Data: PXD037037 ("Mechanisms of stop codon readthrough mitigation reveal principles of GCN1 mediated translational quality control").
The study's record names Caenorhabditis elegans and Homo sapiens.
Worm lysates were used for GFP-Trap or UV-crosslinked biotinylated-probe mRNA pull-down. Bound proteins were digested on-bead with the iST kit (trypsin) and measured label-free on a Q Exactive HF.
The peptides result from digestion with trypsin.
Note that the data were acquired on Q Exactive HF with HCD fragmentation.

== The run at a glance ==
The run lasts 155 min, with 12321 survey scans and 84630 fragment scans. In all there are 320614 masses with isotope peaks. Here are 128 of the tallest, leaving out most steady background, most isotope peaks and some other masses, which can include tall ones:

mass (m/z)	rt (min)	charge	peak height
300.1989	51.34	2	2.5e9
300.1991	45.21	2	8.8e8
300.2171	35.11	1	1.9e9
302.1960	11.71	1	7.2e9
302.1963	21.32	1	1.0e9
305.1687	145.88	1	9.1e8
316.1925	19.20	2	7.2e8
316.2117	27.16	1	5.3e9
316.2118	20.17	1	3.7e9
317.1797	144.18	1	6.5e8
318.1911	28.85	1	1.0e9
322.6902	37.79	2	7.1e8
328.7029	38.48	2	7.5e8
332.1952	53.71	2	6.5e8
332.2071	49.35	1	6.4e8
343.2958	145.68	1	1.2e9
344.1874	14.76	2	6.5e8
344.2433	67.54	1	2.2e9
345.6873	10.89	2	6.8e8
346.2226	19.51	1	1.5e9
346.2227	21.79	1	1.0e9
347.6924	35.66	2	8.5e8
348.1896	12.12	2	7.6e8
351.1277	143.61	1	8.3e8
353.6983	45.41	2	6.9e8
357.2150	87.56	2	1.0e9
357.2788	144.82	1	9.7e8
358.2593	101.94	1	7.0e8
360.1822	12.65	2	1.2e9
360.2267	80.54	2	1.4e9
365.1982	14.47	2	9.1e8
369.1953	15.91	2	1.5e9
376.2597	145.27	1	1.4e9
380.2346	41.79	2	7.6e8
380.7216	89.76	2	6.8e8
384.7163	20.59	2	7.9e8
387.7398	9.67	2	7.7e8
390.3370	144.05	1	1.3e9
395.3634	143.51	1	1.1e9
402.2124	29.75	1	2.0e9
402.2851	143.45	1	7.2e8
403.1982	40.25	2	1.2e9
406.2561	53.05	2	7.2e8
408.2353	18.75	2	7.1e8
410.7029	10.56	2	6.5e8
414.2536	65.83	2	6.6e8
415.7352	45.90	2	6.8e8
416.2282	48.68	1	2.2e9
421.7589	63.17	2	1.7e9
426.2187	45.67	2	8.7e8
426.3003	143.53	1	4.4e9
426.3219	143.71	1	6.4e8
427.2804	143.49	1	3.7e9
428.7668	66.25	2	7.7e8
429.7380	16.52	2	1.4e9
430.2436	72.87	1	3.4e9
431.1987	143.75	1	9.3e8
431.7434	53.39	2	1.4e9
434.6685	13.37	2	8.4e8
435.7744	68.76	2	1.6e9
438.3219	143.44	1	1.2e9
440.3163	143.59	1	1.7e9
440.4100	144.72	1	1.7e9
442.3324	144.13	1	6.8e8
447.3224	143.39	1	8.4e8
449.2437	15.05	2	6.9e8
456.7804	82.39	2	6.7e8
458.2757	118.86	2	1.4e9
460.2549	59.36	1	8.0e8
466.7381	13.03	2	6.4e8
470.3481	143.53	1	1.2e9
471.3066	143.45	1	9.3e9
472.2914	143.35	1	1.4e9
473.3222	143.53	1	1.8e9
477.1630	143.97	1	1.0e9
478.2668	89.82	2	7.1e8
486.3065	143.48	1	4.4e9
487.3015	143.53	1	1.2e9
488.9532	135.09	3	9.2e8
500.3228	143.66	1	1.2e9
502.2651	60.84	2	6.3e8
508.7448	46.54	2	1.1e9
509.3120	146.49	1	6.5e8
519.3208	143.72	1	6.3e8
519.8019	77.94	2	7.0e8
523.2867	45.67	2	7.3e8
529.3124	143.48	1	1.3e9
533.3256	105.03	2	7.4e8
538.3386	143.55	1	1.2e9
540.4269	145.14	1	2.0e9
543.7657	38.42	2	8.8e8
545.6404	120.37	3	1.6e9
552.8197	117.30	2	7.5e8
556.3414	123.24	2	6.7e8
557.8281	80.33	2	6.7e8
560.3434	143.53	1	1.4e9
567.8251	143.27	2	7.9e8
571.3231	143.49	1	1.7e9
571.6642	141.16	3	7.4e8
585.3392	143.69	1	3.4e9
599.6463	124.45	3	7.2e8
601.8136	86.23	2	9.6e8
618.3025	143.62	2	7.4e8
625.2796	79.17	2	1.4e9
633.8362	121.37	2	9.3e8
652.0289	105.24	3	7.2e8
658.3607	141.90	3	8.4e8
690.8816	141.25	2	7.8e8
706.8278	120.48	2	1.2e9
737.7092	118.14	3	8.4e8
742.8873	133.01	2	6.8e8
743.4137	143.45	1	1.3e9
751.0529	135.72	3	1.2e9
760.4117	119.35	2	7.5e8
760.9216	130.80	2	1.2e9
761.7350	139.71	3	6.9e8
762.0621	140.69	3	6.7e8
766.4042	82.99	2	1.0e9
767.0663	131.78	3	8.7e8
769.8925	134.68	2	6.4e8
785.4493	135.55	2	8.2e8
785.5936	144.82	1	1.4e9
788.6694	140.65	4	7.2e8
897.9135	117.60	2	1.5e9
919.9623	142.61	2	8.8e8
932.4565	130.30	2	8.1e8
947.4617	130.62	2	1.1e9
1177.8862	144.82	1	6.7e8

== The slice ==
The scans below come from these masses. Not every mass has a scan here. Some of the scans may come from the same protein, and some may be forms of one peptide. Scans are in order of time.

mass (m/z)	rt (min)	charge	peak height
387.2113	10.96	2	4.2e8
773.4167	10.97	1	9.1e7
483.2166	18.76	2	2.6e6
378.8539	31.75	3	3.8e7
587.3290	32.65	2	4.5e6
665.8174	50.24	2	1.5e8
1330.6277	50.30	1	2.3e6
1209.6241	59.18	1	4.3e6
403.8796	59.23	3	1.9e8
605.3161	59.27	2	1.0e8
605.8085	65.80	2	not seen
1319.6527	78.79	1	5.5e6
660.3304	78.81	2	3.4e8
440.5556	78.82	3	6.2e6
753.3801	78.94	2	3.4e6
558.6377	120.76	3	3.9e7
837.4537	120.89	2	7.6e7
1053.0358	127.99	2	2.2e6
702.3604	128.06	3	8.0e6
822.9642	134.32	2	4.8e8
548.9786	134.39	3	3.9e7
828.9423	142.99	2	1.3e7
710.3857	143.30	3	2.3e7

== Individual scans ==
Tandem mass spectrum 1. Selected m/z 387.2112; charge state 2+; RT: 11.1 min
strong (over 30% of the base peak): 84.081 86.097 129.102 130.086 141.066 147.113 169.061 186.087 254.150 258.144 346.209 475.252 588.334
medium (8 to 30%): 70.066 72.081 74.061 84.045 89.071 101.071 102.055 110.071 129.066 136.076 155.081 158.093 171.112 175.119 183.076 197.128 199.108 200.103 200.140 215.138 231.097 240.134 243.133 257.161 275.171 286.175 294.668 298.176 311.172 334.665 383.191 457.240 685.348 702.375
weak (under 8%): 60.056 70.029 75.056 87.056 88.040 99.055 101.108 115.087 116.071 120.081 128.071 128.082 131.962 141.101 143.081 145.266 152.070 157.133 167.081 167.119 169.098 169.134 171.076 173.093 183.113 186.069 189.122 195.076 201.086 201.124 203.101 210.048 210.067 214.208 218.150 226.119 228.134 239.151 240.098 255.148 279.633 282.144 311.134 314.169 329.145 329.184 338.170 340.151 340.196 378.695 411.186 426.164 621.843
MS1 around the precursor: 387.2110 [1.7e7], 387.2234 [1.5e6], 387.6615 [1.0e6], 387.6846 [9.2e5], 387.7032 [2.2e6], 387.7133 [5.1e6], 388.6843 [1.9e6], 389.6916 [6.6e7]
What each peak is: 147.113 -> y1+ +K, 275.171 -> y2+ +Q, 346.209 -> y3+ +A, 475.252 -> y4+ +E, 588.334 -> y5+ +I, 294.668 -> y5++, 702.375 -> y6+ +N, 186.087 -> b2+ +AN, 129.102 -> y1-H2O+, 130.086 -> y1-NH3+, 257.161 -> y2-H2O+, 258.144 -> y2-NH3+, 329.184 -> y3-NH3+, 457.240 -> y4-H2O+, 685.348 -> y6-NH3+, 169.061 -> b2-NH3+, 282.144 -> b3-NH3+, 411.186 -> b4-NH3+, 158.093 -> a2+, 378.695 -> precursor-NH3++, 173.093 -> internal-EA-CO, 183.076 -> internal-EA-H2O, 200.103 -> internal-AQ, 200.140 -> internal-NI-CO, 201.086 -> internal-EA, 215.138 -> internal-IE-CO, 228.134 -> internal-NI, 243.133 -> internal-IE, 311.134 -> internal-EAQ-H2O, 314.169 -> internal-IEA, 329.145 -> internal-EAQ, 84.045 -> imm(E-H2O), 84.081 -> imm(K-NH3), 86.097 -> imm(L/I), 87.056 -> imm(N), 101.071 -> imm(Q), 101.108 -> imm(K), 102.055 -> imm(E)
Best candidate: ANIEAQK
How sure: high, 99%
Competing matches: none in contention
Source protein: Paramyosin (unc-15, P10567)

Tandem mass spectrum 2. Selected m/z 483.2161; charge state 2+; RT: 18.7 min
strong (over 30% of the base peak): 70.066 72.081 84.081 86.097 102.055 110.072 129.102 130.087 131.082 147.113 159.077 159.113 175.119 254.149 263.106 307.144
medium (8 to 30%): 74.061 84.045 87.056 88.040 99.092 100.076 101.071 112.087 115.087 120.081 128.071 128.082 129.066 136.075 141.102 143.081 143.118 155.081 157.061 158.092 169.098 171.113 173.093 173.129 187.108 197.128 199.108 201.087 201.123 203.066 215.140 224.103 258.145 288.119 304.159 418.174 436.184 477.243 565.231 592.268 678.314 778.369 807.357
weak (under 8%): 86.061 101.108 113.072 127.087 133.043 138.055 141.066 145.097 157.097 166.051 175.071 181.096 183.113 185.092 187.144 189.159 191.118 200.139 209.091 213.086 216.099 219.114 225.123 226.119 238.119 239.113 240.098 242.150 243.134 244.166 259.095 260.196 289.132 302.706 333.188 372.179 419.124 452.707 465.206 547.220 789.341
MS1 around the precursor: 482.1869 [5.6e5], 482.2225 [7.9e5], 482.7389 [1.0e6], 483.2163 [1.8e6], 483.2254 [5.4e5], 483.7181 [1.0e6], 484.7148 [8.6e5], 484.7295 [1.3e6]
What each peak is: 147.113 -> y1+ +K, 307.144 -> y2+ +C[Carbamidomethyl], 436.184 -> y3+ +E, 565.231 -> y4+ +E, 678.314 -> y5+ +L, 807.357 -> y6+ +E, 159.077 -> b2+ +SA, 288.119 -> b3+ +E, 129.102 -> y1-H2O+, 130.087 -> y1-NH3+, 289.132 -> y2-H2O+, 418.174 -> y3-H2O+, 547.220 -> y4-H2O+, 789.341 -> y6-H2O+, 141.066 -> b2-H2O+, 131.082 -> a2+, 372.179 -> internal-ELE, 419.124 -> internal-EEC[Carbamidomethyl], 84.045 -> imm(E-H2O), 84.081 -> imm(K-NH3), 86.097 -> imm(L/I), 101.108 -> imm(K), 102.055 -> imm(E), 133.043 -> imm(C(cam))
Best candidate: SAELEEC[Carbamidomethyl]K
How sure: high, 99%
Competing matches: none in contention
Source protein: Paramyosin (unc-15, P10567)

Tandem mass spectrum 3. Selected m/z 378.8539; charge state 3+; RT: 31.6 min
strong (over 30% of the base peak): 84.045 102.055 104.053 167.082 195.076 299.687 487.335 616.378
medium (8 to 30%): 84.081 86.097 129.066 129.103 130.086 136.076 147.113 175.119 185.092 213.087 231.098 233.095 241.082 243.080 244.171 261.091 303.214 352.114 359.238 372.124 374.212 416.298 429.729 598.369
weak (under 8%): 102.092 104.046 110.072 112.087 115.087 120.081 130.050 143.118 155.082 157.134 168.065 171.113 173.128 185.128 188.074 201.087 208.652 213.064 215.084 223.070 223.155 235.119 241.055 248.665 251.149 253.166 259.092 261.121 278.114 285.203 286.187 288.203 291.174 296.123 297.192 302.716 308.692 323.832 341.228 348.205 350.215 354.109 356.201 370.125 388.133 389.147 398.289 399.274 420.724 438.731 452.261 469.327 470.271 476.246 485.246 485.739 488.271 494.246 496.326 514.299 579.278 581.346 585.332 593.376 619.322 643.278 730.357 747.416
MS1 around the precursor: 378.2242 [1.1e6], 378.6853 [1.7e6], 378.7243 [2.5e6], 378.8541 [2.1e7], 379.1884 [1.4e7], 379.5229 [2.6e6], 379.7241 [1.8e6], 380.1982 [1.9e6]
What each peak is: 147.113 -> y1+ +K, 303.214 -> y2+ +R, 416.298 -> y3+ +L, 208.652 -> y3++, 487.335 -> y4+ +A, 244.171 -> y4++, 616.378 -> y5+ +E, 308.692 -> y5++, 747.416 -> y6+ +M, 374.212 -> y6++, 438.731 -> y7++ +E, 259.092 -> b2+ +EE, 388.133 -> b3+ +E, 129.103 -> y1-H2O+, 130.086 -> y1-NH3+, 285.203 -> y2-H2O+, 286.187 -> y2-NH3+, 398.289 -> y3-H2O+, 399.274 -> y3-NH3+, 469.327 -> y4-H2O+, 598.369 -> y5-H2O+, 299.687 -> y5-H2O++, 429.729 -> y7-H2O++, 494.246 -> y8-H2O++, 241.082 -> b2-H2O+, 370.125 -> b3-H2O+, 102.055 -> a1+, 231.098 -> a2+, 157.134 -> internal-AL-CO, 185.128 -> internal-AL, 201.087 -> internal-EA, 233.095 -> internal-EM-CO, 243.080 -> internal-EM-H2O, 261.091 -> internal-EM, 341.228 -> internal-ALR, 470.271 -> internal-EALR, 84.045 -> imm(E-H2O), 84.081 -> imm(K-NH3), 86.097 -> imm(L/I), 104.053 -> imm(M), 112.087 -> imm(R-NH3)
Best candidate: EEEMEALRK
How sure: high, 99%
Competing matches: none in contention
Source protein: Paramyosin (unc-15, P10567)

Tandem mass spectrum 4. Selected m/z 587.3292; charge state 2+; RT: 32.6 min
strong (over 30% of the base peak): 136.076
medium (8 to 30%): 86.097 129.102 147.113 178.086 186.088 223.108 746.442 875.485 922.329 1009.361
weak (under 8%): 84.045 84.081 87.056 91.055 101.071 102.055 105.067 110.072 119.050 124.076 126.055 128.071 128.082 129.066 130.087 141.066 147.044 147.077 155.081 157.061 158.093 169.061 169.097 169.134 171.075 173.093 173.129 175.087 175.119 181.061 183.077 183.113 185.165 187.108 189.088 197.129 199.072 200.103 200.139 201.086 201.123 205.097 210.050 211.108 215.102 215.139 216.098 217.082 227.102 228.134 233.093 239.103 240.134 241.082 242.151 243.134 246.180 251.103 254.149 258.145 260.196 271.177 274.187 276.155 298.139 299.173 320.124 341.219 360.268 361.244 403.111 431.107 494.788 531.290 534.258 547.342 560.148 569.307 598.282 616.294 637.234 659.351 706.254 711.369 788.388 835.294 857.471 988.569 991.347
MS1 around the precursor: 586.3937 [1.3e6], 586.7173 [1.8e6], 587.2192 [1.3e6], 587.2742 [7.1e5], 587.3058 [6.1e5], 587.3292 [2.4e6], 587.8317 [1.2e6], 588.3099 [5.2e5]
Against scan 1, the neutral mass is about 400.24 Da heavier. Shared peaks include that scan's b2+ and y1+. Moved by the same mass, divided by the ion's charge: that scan's y3+ to 746.442 (y6+ here), y4+ to 875.485 (y7+ here), y5+ to 988.569 (y8+ here), y5++ to 494.788 (y8++ here).
What each peak is: 147.113 -> y1+ +K, 260.196 -> y2+ +I, 361.244 -> y3+ +T, 547.342 -> y4+ +K[Carboxymethyl], 746.442 -> y6+ +AQ, 875.485 -> y7+ +E, 988.569 -> y8+ +I, 494.788 -> y8++, 186.088 -> b2+ +AN, 299.173 -> b3+ +I, 129.102 -> y1-H2O+, 130.087 -> y1-NH3+, 857.471 -> y7-H2O+, 169.061 -> b2-NH3+, 158.093 -> a2+, 271.177 -> a3+, 84.045 -> imm(E-H2O), 84.081 -> imm(K-NH3), 86.097 -> imm(L/I), 87.056 -> imm(N), 101.071 -> imm(Q), 102.055 -> imm(E)
Best candidate: ANIEAQK[Carboxymethyl]TIK
How sure: medium, 75%
Competing matches: none in contention
Source protein: Paramyosin (unc-15, P10567), if the peptide is right

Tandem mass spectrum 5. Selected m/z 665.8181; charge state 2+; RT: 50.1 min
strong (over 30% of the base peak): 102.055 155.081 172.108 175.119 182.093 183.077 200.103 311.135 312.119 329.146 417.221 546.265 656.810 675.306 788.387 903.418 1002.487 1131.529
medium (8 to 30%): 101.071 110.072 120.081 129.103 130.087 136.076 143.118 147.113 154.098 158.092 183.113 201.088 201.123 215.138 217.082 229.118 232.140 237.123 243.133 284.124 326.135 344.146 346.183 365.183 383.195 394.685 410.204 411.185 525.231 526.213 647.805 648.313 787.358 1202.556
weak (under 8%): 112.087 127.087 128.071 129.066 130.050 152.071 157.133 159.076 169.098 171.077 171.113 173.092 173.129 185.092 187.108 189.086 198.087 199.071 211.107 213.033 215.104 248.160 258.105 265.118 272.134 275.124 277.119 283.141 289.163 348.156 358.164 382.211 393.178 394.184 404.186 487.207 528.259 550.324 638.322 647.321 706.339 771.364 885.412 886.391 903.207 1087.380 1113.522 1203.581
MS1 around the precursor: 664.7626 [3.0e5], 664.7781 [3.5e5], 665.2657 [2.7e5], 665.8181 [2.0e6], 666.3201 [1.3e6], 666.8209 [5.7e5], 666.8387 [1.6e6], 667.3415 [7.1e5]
What each peak is: 175.119 -> y1+ +R, 232.140 -> y2+ +G, 346.183 -> y3+ +N, 417.221 -> y4+ +A, 546.265 -> y5+ +E, 675.306 -> y6+ +E, 788.387 -> y7+ +L, 903.418 -> y8+ +D, 1002.487 -> y9+ +V, 1131.529 -> y10+ +E, 1202.556 -> y11+ +A, 200.103 -> b2+ +QA, 329.146 -> b3+ +E, 158.092 -> y1-NH3+, 528.259 -> y5-H2O+, 771.364 -> y7-NH3+, 885.412 -> y8-H2O+, 886.391 -> y8-NH3+, 1113.522 -> y10-H2O+, 182.093 -> b2-H2O+, 183.077 -> b2-NH3+, 311.135 -> b3-H2O+, 312.119 -> b3-NH3+, 410.204 -> b4-H2O+, 411.185 -> b4-NH3+, 525.231 -> b5-H2O+, 526.213 -> b5-NH3+, 638.322 -> b6-H2O+, 101.071 -> a1+, 172.108 -> a2+, 656.810 -> precursor-H2O++, 173.092 -> internal-AE-CO, 187.108 -> internal-VD-CO, 201.088 -> internal-AE, 201.123 -> internal-EV-CO, 211.107 -> internal-EV-H2O, 215.104 -> internal-VD, 215.138 -> internal-LE-CO, 229.118 -> internal-EV, 243.133 -> internal-LE, 326.135 -> internal-EVD-H2O, 344.146 -> internal-EVD, 487.207 -> internal-DLEE, 102.055 -> imm(E), 112.087 -> imm(R-NH3)
Best candidate: QAEVDLEEANGR
How sure: high, 99%
Competing matches: none in contention
Source protein: Paramyosin (unc-15, P10567)

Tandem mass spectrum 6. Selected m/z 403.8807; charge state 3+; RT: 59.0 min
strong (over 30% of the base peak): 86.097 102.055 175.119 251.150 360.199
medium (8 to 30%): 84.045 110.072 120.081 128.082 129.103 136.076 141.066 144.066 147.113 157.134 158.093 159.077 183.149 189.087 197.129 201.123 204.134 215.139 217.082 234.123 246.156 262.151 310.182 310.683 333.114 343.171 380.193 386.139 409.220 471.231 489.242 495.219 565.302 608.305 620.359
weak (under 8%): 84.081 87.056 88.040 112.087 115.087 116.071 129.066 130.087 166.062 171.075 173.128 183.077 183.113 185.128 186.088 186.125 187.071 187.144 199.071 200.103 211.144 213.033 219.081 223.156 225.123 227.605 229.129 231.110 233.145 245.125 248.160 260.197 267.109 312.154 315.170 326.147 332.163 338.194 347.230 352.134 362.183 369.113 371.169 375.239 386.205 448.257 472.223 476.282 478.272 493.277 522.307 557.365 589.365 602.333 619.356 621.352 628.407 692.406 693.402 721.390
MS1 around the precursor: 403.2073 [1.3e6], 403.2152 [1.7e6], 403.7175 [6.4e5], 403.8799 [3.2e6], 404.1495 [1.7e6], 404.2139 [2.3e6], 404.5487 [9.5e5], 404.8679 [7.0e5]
What each peak is: 175.119 -> y1+ +R, 246.156 -> y2+ +A, 360.199 -> y3+ +N, 489.242 -> y4+ +E, 245.125 -> y4++, 251.150 -> b2+ +LH, 380.193 -> b3+ +E, 493.277 -> b4+ +L, 608.305 -> b5+ +D, 721.390 -> b6+ +L, 158.093 -> y1-NH3+, 229.129 -> y2-NH3+, 343.171 -> y3-NH3+, 471.231 -> y4-H2O+, 362.183 -> b3-H2O+, 223.156 -> a2+, 495.219 -> internal-HELD, 84.045 -> imm(E-H2O), 86.097 -> imm(L/I), 87.056 -> imm(N), 88.040 -> imm(D), 102.055 -> imm(E), 110.072 -> imm(H), 112.087 -> imm(R-NH3)
Best candidate: LHELDLENAR
How sure: high, 99%
Competing matches: none in contention
Source protein: Paramyosin (unc-15, P10567)

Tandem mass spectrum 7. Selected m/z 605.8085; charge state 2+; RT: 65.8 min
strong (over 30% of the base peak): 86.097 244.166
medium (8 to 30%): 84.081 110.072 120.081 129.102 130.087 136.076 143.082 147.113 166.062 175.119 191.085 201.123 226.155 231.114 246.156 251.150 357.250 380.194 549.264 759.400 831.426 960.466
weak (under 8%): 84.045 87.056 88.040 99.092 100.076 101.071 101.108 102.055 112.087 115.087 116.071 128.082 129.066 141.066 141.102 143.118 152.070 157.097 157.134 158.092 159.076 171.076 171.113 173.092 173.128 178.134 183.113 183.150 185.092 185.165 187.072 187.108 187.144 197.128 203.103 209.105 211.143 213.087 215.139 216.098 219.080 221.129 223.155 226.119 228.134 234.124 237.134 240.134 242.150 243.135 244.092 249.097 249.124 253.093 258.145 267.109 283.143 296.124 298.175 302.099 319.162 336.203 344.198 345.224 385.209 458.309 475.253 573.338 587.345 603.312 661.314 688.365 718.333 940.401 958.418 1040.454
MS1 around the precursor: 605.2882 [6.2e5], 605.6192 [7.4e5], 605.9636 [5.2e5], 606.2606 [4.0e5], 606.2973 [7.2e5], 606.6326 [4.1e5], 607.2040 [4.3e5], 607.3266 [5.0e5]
Compared with scan 6, the neutral mass is about 0.98 Da heavier. The peaks in common include scan 6's b2+, b3+, y1+ and y2+.
What each peak is: 175.119 -> y1+ +R, 246.156 -> y2+ +A, 603.312 -> y5+ +LEN[Deamidated], 718.333 -> y6+ +D, 831.426 -> y7+ +L, 960.466 -> y8+ +E, 549.264 -> y9++ +H, 251.150 -> b2+ +LH, 380.194 -> b3+ +E, 158.092 -> y1-NH3+, 223.155 -> a2+, 84.045 -> imm(E-H2O), 86.097 -> imm(L/I), 88.040 -> imm(D), 102.055 -> imm(E), 110.072 -> imm(H), 112.087 -> imm(R-NH3)
Best candidate: LHELDLEN[Deamidated]AR
How sure: fairly high, 95%
Competing matches: none in contention
Source protein: Paramyosin (unc-15, P10567)

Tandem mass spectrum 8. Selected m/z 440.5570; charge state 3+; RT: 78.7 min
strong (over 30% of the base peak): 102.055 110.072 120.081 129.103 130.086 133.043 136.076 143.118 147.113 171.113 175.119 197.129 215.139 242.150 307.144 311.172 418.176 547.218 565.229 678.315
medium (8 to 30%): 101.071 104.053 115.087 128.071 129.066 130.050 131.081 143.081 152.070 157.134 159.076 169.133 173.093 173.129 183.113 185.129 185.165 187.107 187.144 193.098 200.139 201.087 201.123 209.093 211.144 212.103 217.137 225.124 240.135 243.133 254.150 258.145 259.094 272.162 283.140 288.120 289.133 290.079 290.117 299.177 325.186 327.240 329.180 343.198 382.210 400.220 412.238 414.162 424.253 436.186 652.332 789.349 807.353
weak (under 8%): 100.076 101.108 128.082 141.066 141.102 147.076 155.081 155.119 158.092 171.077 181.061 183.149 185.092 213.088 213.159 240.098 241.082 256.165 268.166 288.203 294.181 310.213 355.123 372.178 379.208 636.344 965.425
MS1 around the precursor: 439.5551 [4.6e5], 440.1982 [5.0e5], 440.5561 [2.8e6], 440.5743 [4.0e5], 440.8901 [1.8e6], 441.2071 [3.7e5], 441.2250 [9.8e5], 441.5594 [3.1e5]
Against scan 2, the neutral mass is about 354.23 Da heavier. Shared peaks include scan 2's y1+, y2+, y3+, y4+, y5+ and y6+.
What each peak is: 147.113 -> y1+ +K, 307.144 -> y2+ +C[Carbamidomethyl], 436.186 -> y3+ +E, 565.229 -> y4+ +E, 678.315 -> y5+ +L, 807.353 -> y6+ +E, 965.425 -> y8+ +SA, 171.113 -> b2+ +VA, 242.150 -> b3+ +A, 129.103 -> y1-H2O+, 130.086 -> y1-NH3+, 289.133 -> y2-H2O+, 290.117 -> y2-NH3+, 418.176 -> y3-H2O+, 547.218 -> y4-H2O+, 789.349 -> y6-H2O+, 424.253 -> b5-H2O+, 143.118 -> a2+, 254.150 -> internal-ALS-H2O, 256.165 -> internal-AAL, 272.162 -> internal-ALS, 288.120 -> internal-SAE, 343.198 -> internal-AALS, 372.178 -> internal-ELE, 101.108 -> imm(K), 102.055 -> imm(E), 133.043 -> imm(C(cam))
Best candidate: VAALSAELEEC[Carbamidomethyl]K
How sure: high, 99%
Competing matches: none in contention
Source protein: Paramyosin (unc-15, P10567)

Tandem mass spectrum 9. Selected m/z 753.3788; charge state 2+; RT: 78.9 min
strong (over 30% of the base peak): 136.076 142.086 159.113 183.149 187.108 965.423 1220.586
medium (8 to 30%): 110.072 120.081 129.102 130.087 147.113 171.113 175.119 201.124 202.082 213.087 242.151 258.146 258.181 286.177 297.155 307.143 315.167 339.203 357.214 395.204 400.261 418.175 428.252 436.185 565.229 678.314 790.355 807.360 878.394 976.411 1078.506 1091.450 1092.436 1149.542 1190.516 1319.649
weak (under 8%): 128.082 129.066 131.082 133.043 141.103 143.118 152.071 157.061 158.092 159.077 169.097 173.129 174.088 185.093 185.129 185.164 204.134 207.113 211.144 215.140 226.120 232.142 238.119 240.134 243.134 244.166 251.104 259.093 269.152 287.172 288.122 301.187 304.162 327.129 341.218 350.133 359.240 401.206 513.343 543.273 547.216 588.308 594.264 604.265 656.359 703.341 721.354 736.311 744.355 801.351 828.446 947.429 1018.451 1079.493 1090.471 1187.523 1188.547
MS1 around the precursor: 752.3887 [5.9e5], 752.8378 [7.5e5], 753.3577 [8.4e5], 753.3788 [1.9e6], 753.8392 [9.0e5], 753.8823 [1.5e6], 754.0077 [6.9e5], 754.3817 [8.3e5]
Against scan 8, the neutral mass is about 186.09 Da heavier. The peaks in common include scan 8's y1+, y2+, y3+, y4+, y5+, y6+ and y8+. Shifted by that mass: scan 8's b2+ to 357.214 (b3+ here), b3+ to 428.252 (b4+ here).
What each peak is: 147.113 -> y1+ +K, 307.143 -> y2+ +C[Carbamidomethyl], 436.185 -> y3+ +E, 565.229 -> y4+ +E, 678.314 -> y5+ +L, 807.360 -> y6+ +E, 878.394 -> y7+ +A, 965.423 -> y8+ +S, 1078.506 -> y9+ +L, 1149.542 -> y10+ +A, 1220.586 -> y11+ +A, 1319.649 -> y12+ +V, 286.177 -> b2+ +K[Carboxymethyl]V, 357.214 -> b3+ +A, 428.252 -> b4+ +A, 828.446 -> b8+, 129.102 -> y1-H2O+, 130.087 -> y1-NH3+, 418.175 -> y3-H2O+, 547.216 -> y4-H2O+, 269.152 -> b2-NH3+, 339.203 -> b3-H2O+, 159.113 -> a1+, 258.181 -> a2+, 242.151 -> internal-VAA, 288.122 -> internal-SAE, 401.206 -> internal-LSAE, 133.043 -> imm(C(cam))
Best candidate: K[Carboxymethyl]VAALSAELEEC[Carbamidomethyl]K
How sure: medium, 75%
Competing matches: none in contention
Source protein: Paramyosin (unc-15, P10567), if the peptide is right

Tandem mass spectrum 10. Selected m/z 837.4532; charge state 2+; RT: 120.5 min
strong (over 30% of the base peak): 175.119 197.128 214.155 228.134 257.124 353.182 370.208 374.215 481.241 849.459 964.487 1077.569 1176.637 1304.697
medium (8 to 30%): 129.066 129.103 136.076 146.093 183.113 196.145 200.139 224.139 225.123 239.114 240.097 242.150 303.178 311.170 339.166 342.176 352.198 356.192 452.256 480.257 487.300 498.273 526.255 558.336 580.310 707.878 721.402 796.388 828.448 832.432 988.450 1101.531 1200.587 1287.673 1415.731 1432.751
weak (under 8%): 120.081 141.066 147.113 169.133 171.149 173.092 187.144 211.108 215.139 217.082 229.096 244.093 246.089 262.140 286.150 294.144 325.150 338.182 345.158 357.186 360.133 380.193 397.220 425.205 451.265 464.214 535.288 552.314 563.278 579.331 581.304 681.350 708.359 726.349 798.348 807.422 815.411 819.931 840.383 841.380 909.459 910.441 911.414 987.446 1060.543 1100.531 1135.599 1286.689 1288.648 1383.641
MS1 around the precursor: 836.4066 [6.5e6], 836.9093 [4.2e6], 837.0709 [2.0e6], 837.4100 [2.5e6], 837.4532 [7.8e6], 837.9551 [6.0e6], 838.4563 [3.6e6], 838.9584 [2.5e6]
What each peak is: 175.119 -> y1+ +R, 303.178 -> y2+ +Q, 374.215 -> y3+ +A, 487.300 -> y4+ +L, 558.336 -> y5+ +A, 721.402 -> y6+ +Y, 849.459 -> y7+ +Q, 964.487 -> y8+ +D, 1077.569 -> y9+ +L, 1176.637 -> y10+ +V, 1304.697 -> y11+ +Q, 1432.751 -> y12+ +Q, 242.150 -> b2+ +QL, 370.208 -> b3+ +Q, 286.150 -> y2-NH3+, 357.186 -> y3-NH3+, 832.432 -> y7-NH3+, 1060.543 -> y9-NH3+, 1286.689 -> y11-H2O+, 1287.673 -> y11-NH3+, 1415.731 -> y12-NH3+, 707.878 -> y12-H2O++, 224.139 -> b2-H2O+, 225.123 -> b2-NH3+, 352.198 -> b3-H2O+, 353.182 -> b3-NH3+, 480.257 -> b4-H2O+, 481.241 -> b4-NH3+, 579.331 -> b5-H2O+, 580.310 -> b5-NH3+, 214.155 -> a2+, 828.448 -> precursor-H2O++, 244.093 -> internal-DQ, 257.124 -> internal-QQ, 356.192 -> internal-QQV, 136.076 -> imm(Y)
Best candidate: QLQQVLDQYALAQR
How sure: high, 99%
Competing matches: none in contention
Source protein: Paramyosin (unc-15, P10567)
Likely interfering peptide: LNNMVLFDQATYDK [z=2] - 147.113 -> y1+, 228.134 -> b2+, 262.140 -> y2+, 342.176 -> b3+, 425.205 -> y3+, 526.255 -> y4+, 987.446 -> y8+, 1100.531 -> y9+

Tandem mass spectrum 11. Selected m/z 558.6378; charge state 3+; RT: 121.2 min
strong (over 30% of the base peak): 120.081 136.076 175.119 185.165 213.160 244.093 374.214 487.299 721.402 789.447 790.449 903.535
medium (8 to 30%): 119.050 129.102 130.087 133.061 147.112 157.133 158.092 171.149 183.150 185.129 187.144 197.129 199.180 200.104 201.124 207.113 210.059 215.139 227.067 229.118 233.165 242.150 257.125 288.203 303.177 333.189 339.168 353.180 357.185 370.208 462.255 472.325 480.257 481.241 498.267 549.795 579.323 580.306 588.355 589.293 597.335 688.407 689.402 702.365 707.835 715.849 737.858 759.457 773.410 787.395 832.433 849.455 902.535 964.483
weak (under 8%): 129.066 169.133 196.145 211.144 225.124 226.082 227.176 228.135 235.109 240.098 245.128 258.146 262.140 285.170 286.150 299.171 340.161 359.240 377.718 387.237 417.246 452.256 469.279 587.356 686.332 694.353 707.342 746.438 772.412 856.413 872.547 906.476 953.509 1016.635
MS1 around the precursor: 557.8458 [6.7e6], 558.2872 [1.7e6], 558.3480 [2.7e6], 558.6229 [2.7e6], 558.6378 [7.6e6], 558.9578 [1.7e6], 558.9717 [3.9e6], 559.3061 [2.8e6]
The same neutral mass as scan 10, at another charge. Recurring here: that scan's b3+, y1+, y2+, y3+, y4+, y6+, y7+ and y8+.
What each peak is: 175.119 -> y1+ +R, 303.177 -> y2+ +Q, 374.214 -> y3+ +A, 487.299 -> y4+ +L, 721.402 -> y6+ +YA, 849.455 -> y7+ +Q, 964.483 -> y8+ +D, 242.150 -> b2+ +QL, 370.208 -> b3+ +Q, 498.267 -> b4+ +Q, 597.335 -> b5+ +V, 953.509 -> b8+ +LDQ, 158.092 -> y1-NH3+, 286.150 -> y2-NH3+, 357.185 -> y3-NH3+, 832.433 -> y7-NH3+, 225.124 -> b2-NH3+, 353.180 -> b3-NH3+, 480.257 -> b4-H2O+, 481.241 -> b4-NH3+, 579.323 -> b5-H2O+, 580.306 -> b5-NH3+, 469.279 -> internal-LQQV, 136.076 -> imm(Y)
Best candidate: QLQQVLDQYALAQR
How sure: high, 99%
Competing matches: none in contention
Source protein: Paramyosin (unc-15, P10567)
Likely interfering peptide: VLITTDILAR [z=2] - 213.160 -> b2+, 359.240 -> y3+, 472.325 -> y4+, 789.447 -> y7+, 902.535 -> y8+

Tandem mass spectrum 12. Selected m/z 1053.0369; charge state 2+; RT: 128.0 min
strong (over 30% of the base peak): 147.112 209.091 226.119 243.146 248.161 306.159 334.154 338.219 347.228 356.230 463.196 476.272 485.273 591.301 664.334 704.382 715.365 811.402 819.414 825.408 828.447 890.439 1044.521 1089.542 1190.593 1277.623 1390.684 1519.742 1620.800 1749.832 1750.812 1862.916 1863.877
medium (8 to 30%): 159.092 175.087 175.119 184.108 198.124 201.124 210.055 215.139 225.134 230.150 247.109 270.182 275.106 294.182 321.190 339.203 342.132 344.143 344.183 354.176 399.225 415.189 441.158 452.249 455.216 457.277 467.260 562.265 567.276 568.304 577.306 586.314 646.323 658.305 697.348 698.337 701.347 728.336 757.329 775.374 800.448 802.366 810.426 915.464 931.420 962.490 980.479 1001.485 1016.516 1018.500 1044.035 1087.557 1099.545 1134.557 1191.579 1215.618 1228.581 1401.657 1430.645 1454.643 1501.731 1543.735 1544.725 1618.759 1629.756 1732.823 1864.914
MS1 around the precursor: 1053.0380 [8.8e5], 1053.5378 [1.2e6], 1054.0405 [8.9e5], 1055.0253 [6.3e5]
What each peak is: 147.112 -> y1+ +K, 248.161 -> y2+ +T, 347.228 -> y3+ +V, 476.272 -> y4+ +E, 591.301 -> y5+ +D, 704.382 -> y6+ +L, 819.414 -> y7+ +D, 890.439 -> y8+ +A, 1018.500 -> y9+ +Q, 1089.542 -> y10+ +A, 1190.593 -> y11+ +T, 1277.623 -> y12+ +S, 1390.684 -> y13+ +L, 1519.742 -> y14+ +E, 1620.800 -> y15+ +T, 1749.832 -> y16+ +E, 1862.916 -> y17+ +L, 243.146 -> b2+ +NK, 356.230 -> b3+ +L, 485.273 -> b4+ +E, 586.314 -> b5+ +T, 715.365 -> b6+ +E, 828.447 -> b7+ +L, 915.464 -> b8+ +S, 1016.516 -> b9+ +T, 1087.557 -> b10+ +A, 1215.618 -> b11+ +Q, 701.347 -> b13++ +AD, 230.150 -> y2-H2O+, 1001.485 -> y9-NH3+, 1501.731 -> y14-H2O+, 1732.823 -> y16-NH3+, 225.134 -> b2-H2O+, 226.119 -> b2-NH3+, 338.219 -> b3-H2O+, 339.203 -> b3-NH3+, 467.260 -> b4-H2O+, 568.304 -> b5-H2O+, 697.348 -> b6-H2O+, 698.337 -> b6-NH3+, 810.426 -> b7-H2O+, 457.277 -> a4+, 800.448 -> a7+, 1044.035 -> precursor-H2O++, 1044.521 -> precursor-NH3++, 201.124 -> internal-LS, 344.143 -> internal-DLD, 344.183 -> internal-LET
Best candidate: NKLETELSTAQADLDEVTK
How sure: high, 99%
Competing matches: none in contention
Source protein: Paramyosin (unc-15, P10567)

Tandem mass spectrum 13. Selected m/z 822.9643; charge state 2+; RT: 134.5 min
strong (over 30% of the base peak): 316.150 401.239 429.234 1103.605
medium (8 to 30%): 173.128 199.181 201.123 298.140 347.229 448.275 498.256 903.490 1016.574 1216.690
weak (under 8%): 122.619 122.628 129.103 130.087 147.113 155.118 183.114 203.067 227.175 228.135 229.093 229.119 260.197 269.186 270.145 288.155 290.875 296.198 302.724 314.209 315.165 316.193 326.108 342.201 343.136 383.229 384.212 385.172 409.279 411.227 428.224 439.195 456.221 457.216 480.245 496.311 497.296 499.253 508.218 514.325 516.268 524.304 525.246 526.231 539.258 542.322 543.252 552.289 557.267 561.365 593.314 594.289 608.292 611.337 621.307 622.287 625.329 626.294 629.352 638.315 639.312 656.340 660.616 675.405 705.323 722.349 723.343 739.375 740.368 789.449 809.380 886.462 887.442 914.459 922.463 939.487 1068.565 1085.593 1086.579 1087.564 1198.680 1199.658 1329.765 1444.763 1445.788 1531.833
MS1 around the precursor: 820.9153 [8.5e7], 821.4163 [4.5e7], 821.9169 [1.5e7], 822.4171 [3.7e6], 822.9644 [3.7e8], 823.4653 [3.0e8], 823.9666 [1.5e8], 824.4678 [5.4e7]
What each peak is: 147.113 -> y1+ +K, 260.197 -> y2+ +I, 347.229 -> y3+ +S, 448.275 -> y4+ +T, 561.365 -> y5+ +L, 675.405 -> y6+ +N, 789.449 -> y7+ +N, 903.490 -> y8+ +N, 1016.574 -> y9+ +I, 1103.605 -> y10+ +S, 1216.690 -> y11+ +I, 1329.765 -> y12+ +L, 1531.833 -> y14+ +SD, 201.123 -> b2+ +IS, 316.150 -> b3+ +D, 429.234 -> b4+ +L, 542.322 -> b5+ +I, 629.352 -> b6+ +S, 129.103 -> y1-H2O+, 130.087 -> y1-NH3+, 886.462 -> y8-NH3+, 1085.593 -> y10-H2O+, 1086.579 -> y10-NH3+, 1198.680 -> y11-H2O+, 1199.658 -> y11-NH3+, 183.114 -> b2-H2O+, 298.140 -> b3-H2O+, 411.227 -> b4-H2O+, 524.304 -> b5-H2O+, 611.337 -> b6-H2O+, 173.128 -> a2+, 288.155 -> a3+, 401.239 -> a4+, 514.325 -> a5+, 199.181 -> internal-LI-CO, 203.067 -> internal-SD, 227.175 -> internal-LI, 228.135 -> internal-IN, 229.093 -> internal-NN, 229.119 -> internal-DL, 296.198 -> internal-LIS-H2O, 314.209 -> internal-LIS, 315.165 -> internal-SIN, 342.201 -> internal-DLI, 343.136 -> internal-NNN, 456.221 -> internal-INNN
Best candidate: ISDLISINNNLTSIK
How sure: high, 99%
Competing matches: none in contention
Source protein: Paramyosin (unc-15, P10567)

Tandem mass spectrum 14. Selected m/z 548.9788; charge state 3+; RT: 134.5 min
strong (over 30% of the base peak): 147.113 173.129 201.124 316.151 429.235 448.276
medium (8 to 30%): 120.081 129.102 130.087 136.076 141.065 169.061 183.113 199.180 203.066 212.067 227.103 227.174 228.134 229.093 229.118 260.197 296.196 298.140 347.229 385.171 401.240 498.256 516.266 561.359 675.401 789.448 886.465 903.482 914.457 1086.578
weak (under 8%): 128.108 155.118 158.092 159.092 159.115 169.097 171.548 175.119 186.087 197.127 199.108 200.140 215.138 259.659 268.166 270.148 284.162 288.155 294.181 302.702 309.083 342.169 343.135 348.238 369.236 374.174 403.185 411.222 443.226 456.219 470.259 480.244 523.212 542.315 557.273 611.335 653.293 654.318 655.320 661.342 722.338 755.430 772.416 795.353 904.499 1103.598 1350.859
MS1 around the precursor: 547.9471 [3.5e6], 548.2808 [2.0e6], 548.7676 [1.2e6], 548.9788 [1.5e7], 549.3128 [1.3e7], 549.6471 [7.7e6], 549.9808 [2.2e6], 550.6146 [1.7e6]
Same neutral mass as scan 13, at another charge and at about the same time. Recurring here: that scan's y2+, y3+, y4+, y5+, y6+, y7+, y8+ and y10+.
What each peak is: 147.113 -> y1+ +K, 260.197 -> y2+ +I, 347.229 -> y3+ +S, 448.276 -> y4+ +T, 561.359 -> y5+ +L, 675.401 -> y6+ +N, 789.448 -> y7+ +N, 903.482 -> y8+ +N, 1103.598 -> y10+ +SI, 201.124 -> b2+ +IS, 316.151 -> b3+ +D, 429.235 -> b4+ +L, 542.315 -> b5+ +I, 129.102 -> y1-H2O+, 130.087 -> y1-NH3+, 772.416 -> y7-NH3+, 886.465 -> y8-NH3+, 1086.578 -> y10-NH3+, 183.113 -> b2-H2O+, 298.140 -> b3-H2O+, 411.222 -> b4-H2O+, 611.335 -> b6-H2O+, 173.129 -> a2+, 288.155 -> a3+, 401.240 -> a4+, 197.127 -> internal-LT-H2O, 199.180 -> internal-LI-CO, 200.140 -> internal-IN-CO, 203.066 -> internal-SD, 215.138 -> internal-LT, 227.174 -> internal-LI, 228.134 -> internal-IN, 229.093 -> internal-NN, 229.118 -> internal-DL, 343.135 -> internal-NNN, 443.226 -> internal-NNLT, 456.219 -> internal-INNN
Best candidate: ISDLISINNNLTSIK
How sure: high, 99%
Competing matches: none in contention
Source protein: Paramyosin (unc-15, P10567)

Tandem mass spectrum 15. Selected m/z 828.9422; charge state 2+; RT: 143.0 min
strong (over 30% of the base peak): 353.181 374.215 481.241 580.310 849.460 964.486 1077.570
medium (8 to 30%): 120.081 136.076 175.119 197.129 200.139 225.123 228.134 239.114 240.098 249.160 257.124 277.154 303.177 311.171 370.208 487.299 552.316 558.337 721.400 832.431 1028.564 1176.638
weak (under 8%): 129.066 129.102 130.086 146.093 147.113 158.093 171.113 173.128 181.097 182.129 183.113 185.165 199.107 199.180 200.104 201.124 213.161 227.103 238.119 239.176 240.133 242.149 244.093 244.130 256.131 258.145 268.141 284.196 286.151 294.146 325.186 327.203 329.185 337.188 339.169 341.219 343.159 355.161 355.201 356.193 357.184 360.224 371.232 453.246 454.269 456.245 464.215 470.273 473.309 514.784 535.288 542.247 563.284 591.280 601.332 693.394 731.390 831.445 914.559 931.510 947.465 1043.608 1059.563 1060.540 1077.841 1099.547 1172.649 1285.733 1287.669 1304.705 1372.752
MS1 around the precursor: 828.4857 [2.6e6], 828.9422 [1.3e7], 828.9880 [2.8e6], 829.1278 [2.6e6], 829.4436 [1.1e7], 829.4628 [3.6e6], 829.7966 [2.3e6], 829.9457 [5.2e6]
Relative to scan 11, this peptide measures about 17.02 Da lighter. Shared peaks include scan 11's y1+, y2+, y3+, y4+, y6+, y7+ and y8+. Moved by the same mass: that scan's b2+ to 225.123, b3+ to 353.181, b4+ to 481.241, b5+ to 580.310.
What each peak is: 175.119 -> y1+ +R, 303.177 -> y2+ +Q, 374.215 -> y3+ +A, 487.299 -> y4+ +L, 558.337 -> y5+ +A, 721.400 -> y6+ +Y, 849.460 -> y7+ +Q, 964.486 -> y8+ +D, 1077.570 -> y9+ +L, 1176.638 -> y10+ +V, 1304.705 -> y11+ +Q, 225.123 -> b2+ +[Gln->pyro-Glu]-QL, 353.181 -> b3+ +Q, 481.241 -> b4+ +Q, 580.310 -> b5+ +V, 693.394 -> b6+ +L, 1099.547 -> b9+ +DQY, 158.093 -> y1-NH3+, 286.151 -> y2-NH3+, 470.273 -> y4-NH3+, 832.431 -> y7-NH3+, 947.465 -> y8-NH3+, 1059.563 -> y9-H2O+, 1060.540 -> y9-NH3+, 1287.669 -> y11-NH3+, 464.215 -> b4-NH3+, 563.284 -> b5-NH3+, 197.129 -> a2+, 325.186 -> a3+, 453.246 -> a4+, 552.316 -> a5+, 185.165 -> internal-VL-CO, 200.104 -> internal-AQ, 200.139 -> internal-QV-CO, 213.161 -> internal-VL, 228.134 -> internal-QV, 242.149 -> internal-LQ, 244.093 -> internal-DQ, 257.124 -> internal-QQ, 341.219 -> internal-QVL, 356.193 -> internal-QQV, 370.208 -> internal-LQQ, 456.245 -> internal-QVLD, 136.076 -> imm(Y)
Best candidate: [Gln->pyro-Glu]-QLQQVLDQYALAQR
How sure: high, 99%
Competing matches: none in contention
Source protein: Paramyosin (unc-15, P10567)

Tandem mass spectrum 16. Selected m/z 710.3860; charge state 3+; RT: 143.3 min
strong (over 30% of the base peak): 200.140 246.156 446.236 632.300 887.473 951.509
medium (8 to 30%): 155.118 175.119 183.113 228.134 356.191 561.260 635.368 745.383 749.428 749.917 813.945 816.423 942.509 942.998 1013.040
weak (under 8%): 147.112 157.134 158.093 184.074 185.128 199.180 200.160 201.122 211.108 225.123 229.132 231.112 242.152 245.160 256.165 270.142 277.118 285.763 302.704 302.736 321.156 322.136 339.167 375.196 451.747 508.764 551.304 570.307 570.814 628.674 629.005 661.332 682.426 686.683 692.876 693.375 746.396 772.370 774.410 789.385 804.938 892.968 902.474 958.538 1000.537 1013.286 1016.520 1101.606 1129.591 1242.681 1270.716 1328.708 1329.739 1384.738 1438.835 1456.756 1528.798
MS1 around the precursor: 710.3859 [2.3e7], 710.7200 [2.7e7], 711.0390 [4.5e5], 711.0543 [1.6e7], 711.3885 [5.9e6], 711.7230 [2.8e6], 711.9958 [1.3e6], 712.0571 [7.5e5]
What each peak is: 175.119 -> y1+ +R, 246.156 -> y2+ +A, 375.196 -> y3+ +E, 446.236 -> y4+ +A, 561.260 -> y5+ +D, 816.423 -> y8+ +ALA, 887.473 -> y9+ +A, 1000.537 -> y10+ +I, 635.368 -> y12++ +RL, 813.945 -> y15++ +EID, 951.509 -> y17++ +QF, 228.134 -> b2+ +NL, 356.191 -> b3+ +Q, 632.300 -> b5+ +FE, 745.383 -> b6+ +I, 1016.520 -> b8+ +DR, 508.764 -> b8++, 1129.591 -> b9+ +L, 1242.681 -> b10+ +I, 1384.738 -> b12+ +AA, 692.876 -> b12++, 749.428 -> b13++ +L, 942.509 -> b17++, 158.093 -> y1-NH3+, 229.132 -> y2-NH3+, 804.938 -> y15-H2O++, 942.998 -> y17-NH3++, 211.108 -> b2-NH3+, 339.167 -> b3-NH3+, 200.140 -> a2+, 1101.606 -> a9+, 157.134 -> internal-IA-CO, 185.128 -> internal-IA, 242.152 -> internal-LQ, 256.165 -> internal-IAA, 277.118 -> internal-FE, 693.375 -> b12++ M+1
Best candidate: NLQFEIDRLIAALADAEAR
How sure: high, 99%
Competing matches: none in contention
Source protein: Paramyosin (unc-15, P10567)

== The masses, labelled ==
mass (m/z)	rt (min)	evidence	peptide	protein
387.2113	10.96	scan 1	ANIEAQK	unc-15
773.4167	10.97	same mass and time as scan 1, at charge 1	ANIEAQK	unc-15
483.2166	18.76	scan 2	SAELEEC[Carbamidomethyl]K	unc-15
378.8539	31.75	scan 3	EEEMEALRK	unc-15
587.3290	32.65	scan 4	ANIEAQK[Carboxymethyl]TIK (uncertain)	unc-15, if the peptide is right
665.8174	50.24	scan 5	QAEVDLEEANGR	unc-15
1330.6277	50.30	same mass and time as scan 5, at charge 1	QAEVDLEEANGR	unc-15
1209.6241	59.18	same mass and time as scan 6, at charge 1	LHELDLENAR	unc-15
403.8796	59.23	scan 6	LHELDLENAR	unc-15
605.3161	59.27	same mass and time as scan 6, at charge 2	LHELDLENAR	unc-15
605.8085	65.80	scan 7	LHELDLEN[Deamidated]AR	unc-15
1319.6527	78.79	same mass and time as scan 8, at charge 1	VAALSAELEEC[Carbamidomethyl]K	unc-15
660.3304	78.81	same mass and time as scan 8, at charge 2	VAALSAELEEC[Carbamidomethyl]K	unc-15
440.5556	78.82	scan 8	VAALSAELEEC[Carbamidomethyl]K	unc-15
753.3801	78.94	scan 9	K[Carboxymethyl]VAALSAELEEC[Carbamidomethyl]K (uncertain)	unc-15, if the peptide is right
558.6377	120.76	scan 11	QLQQVLDQYALAQR	unc-15
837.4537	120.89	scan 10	QLQQVLDQYALAQR	unc-15
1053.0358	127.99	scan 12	NKLETELSTAQADLDEVTK	unc-15
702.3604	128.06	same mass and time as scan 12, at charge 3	NKLETELSTAQADLDEVTK	unc-15
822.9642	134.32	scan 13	ISDLISINNNLTSIK	unc-15
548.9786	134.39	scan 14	ISDLISINNNLTSIK	unc-15
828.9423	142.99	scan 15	[Gln->pyro-Glu]-QLQQVLDQYALAQR	unc-15
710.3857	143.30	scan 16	NLQFEIDRLIAALADAEAR	unc-15

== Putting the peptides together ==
- Scans 1, 2, 3, 5, 6, 7, 8, 10, 11, 12, 13, 14, 15 and 16: 10 peptides of Paramyosin (unc-15, P10567). These scans cover residues 450-459, 507-534, 563-569, 591-604, 606-617 and 629-674 of its 872 residues. Scans 4 and 9 may belong here too.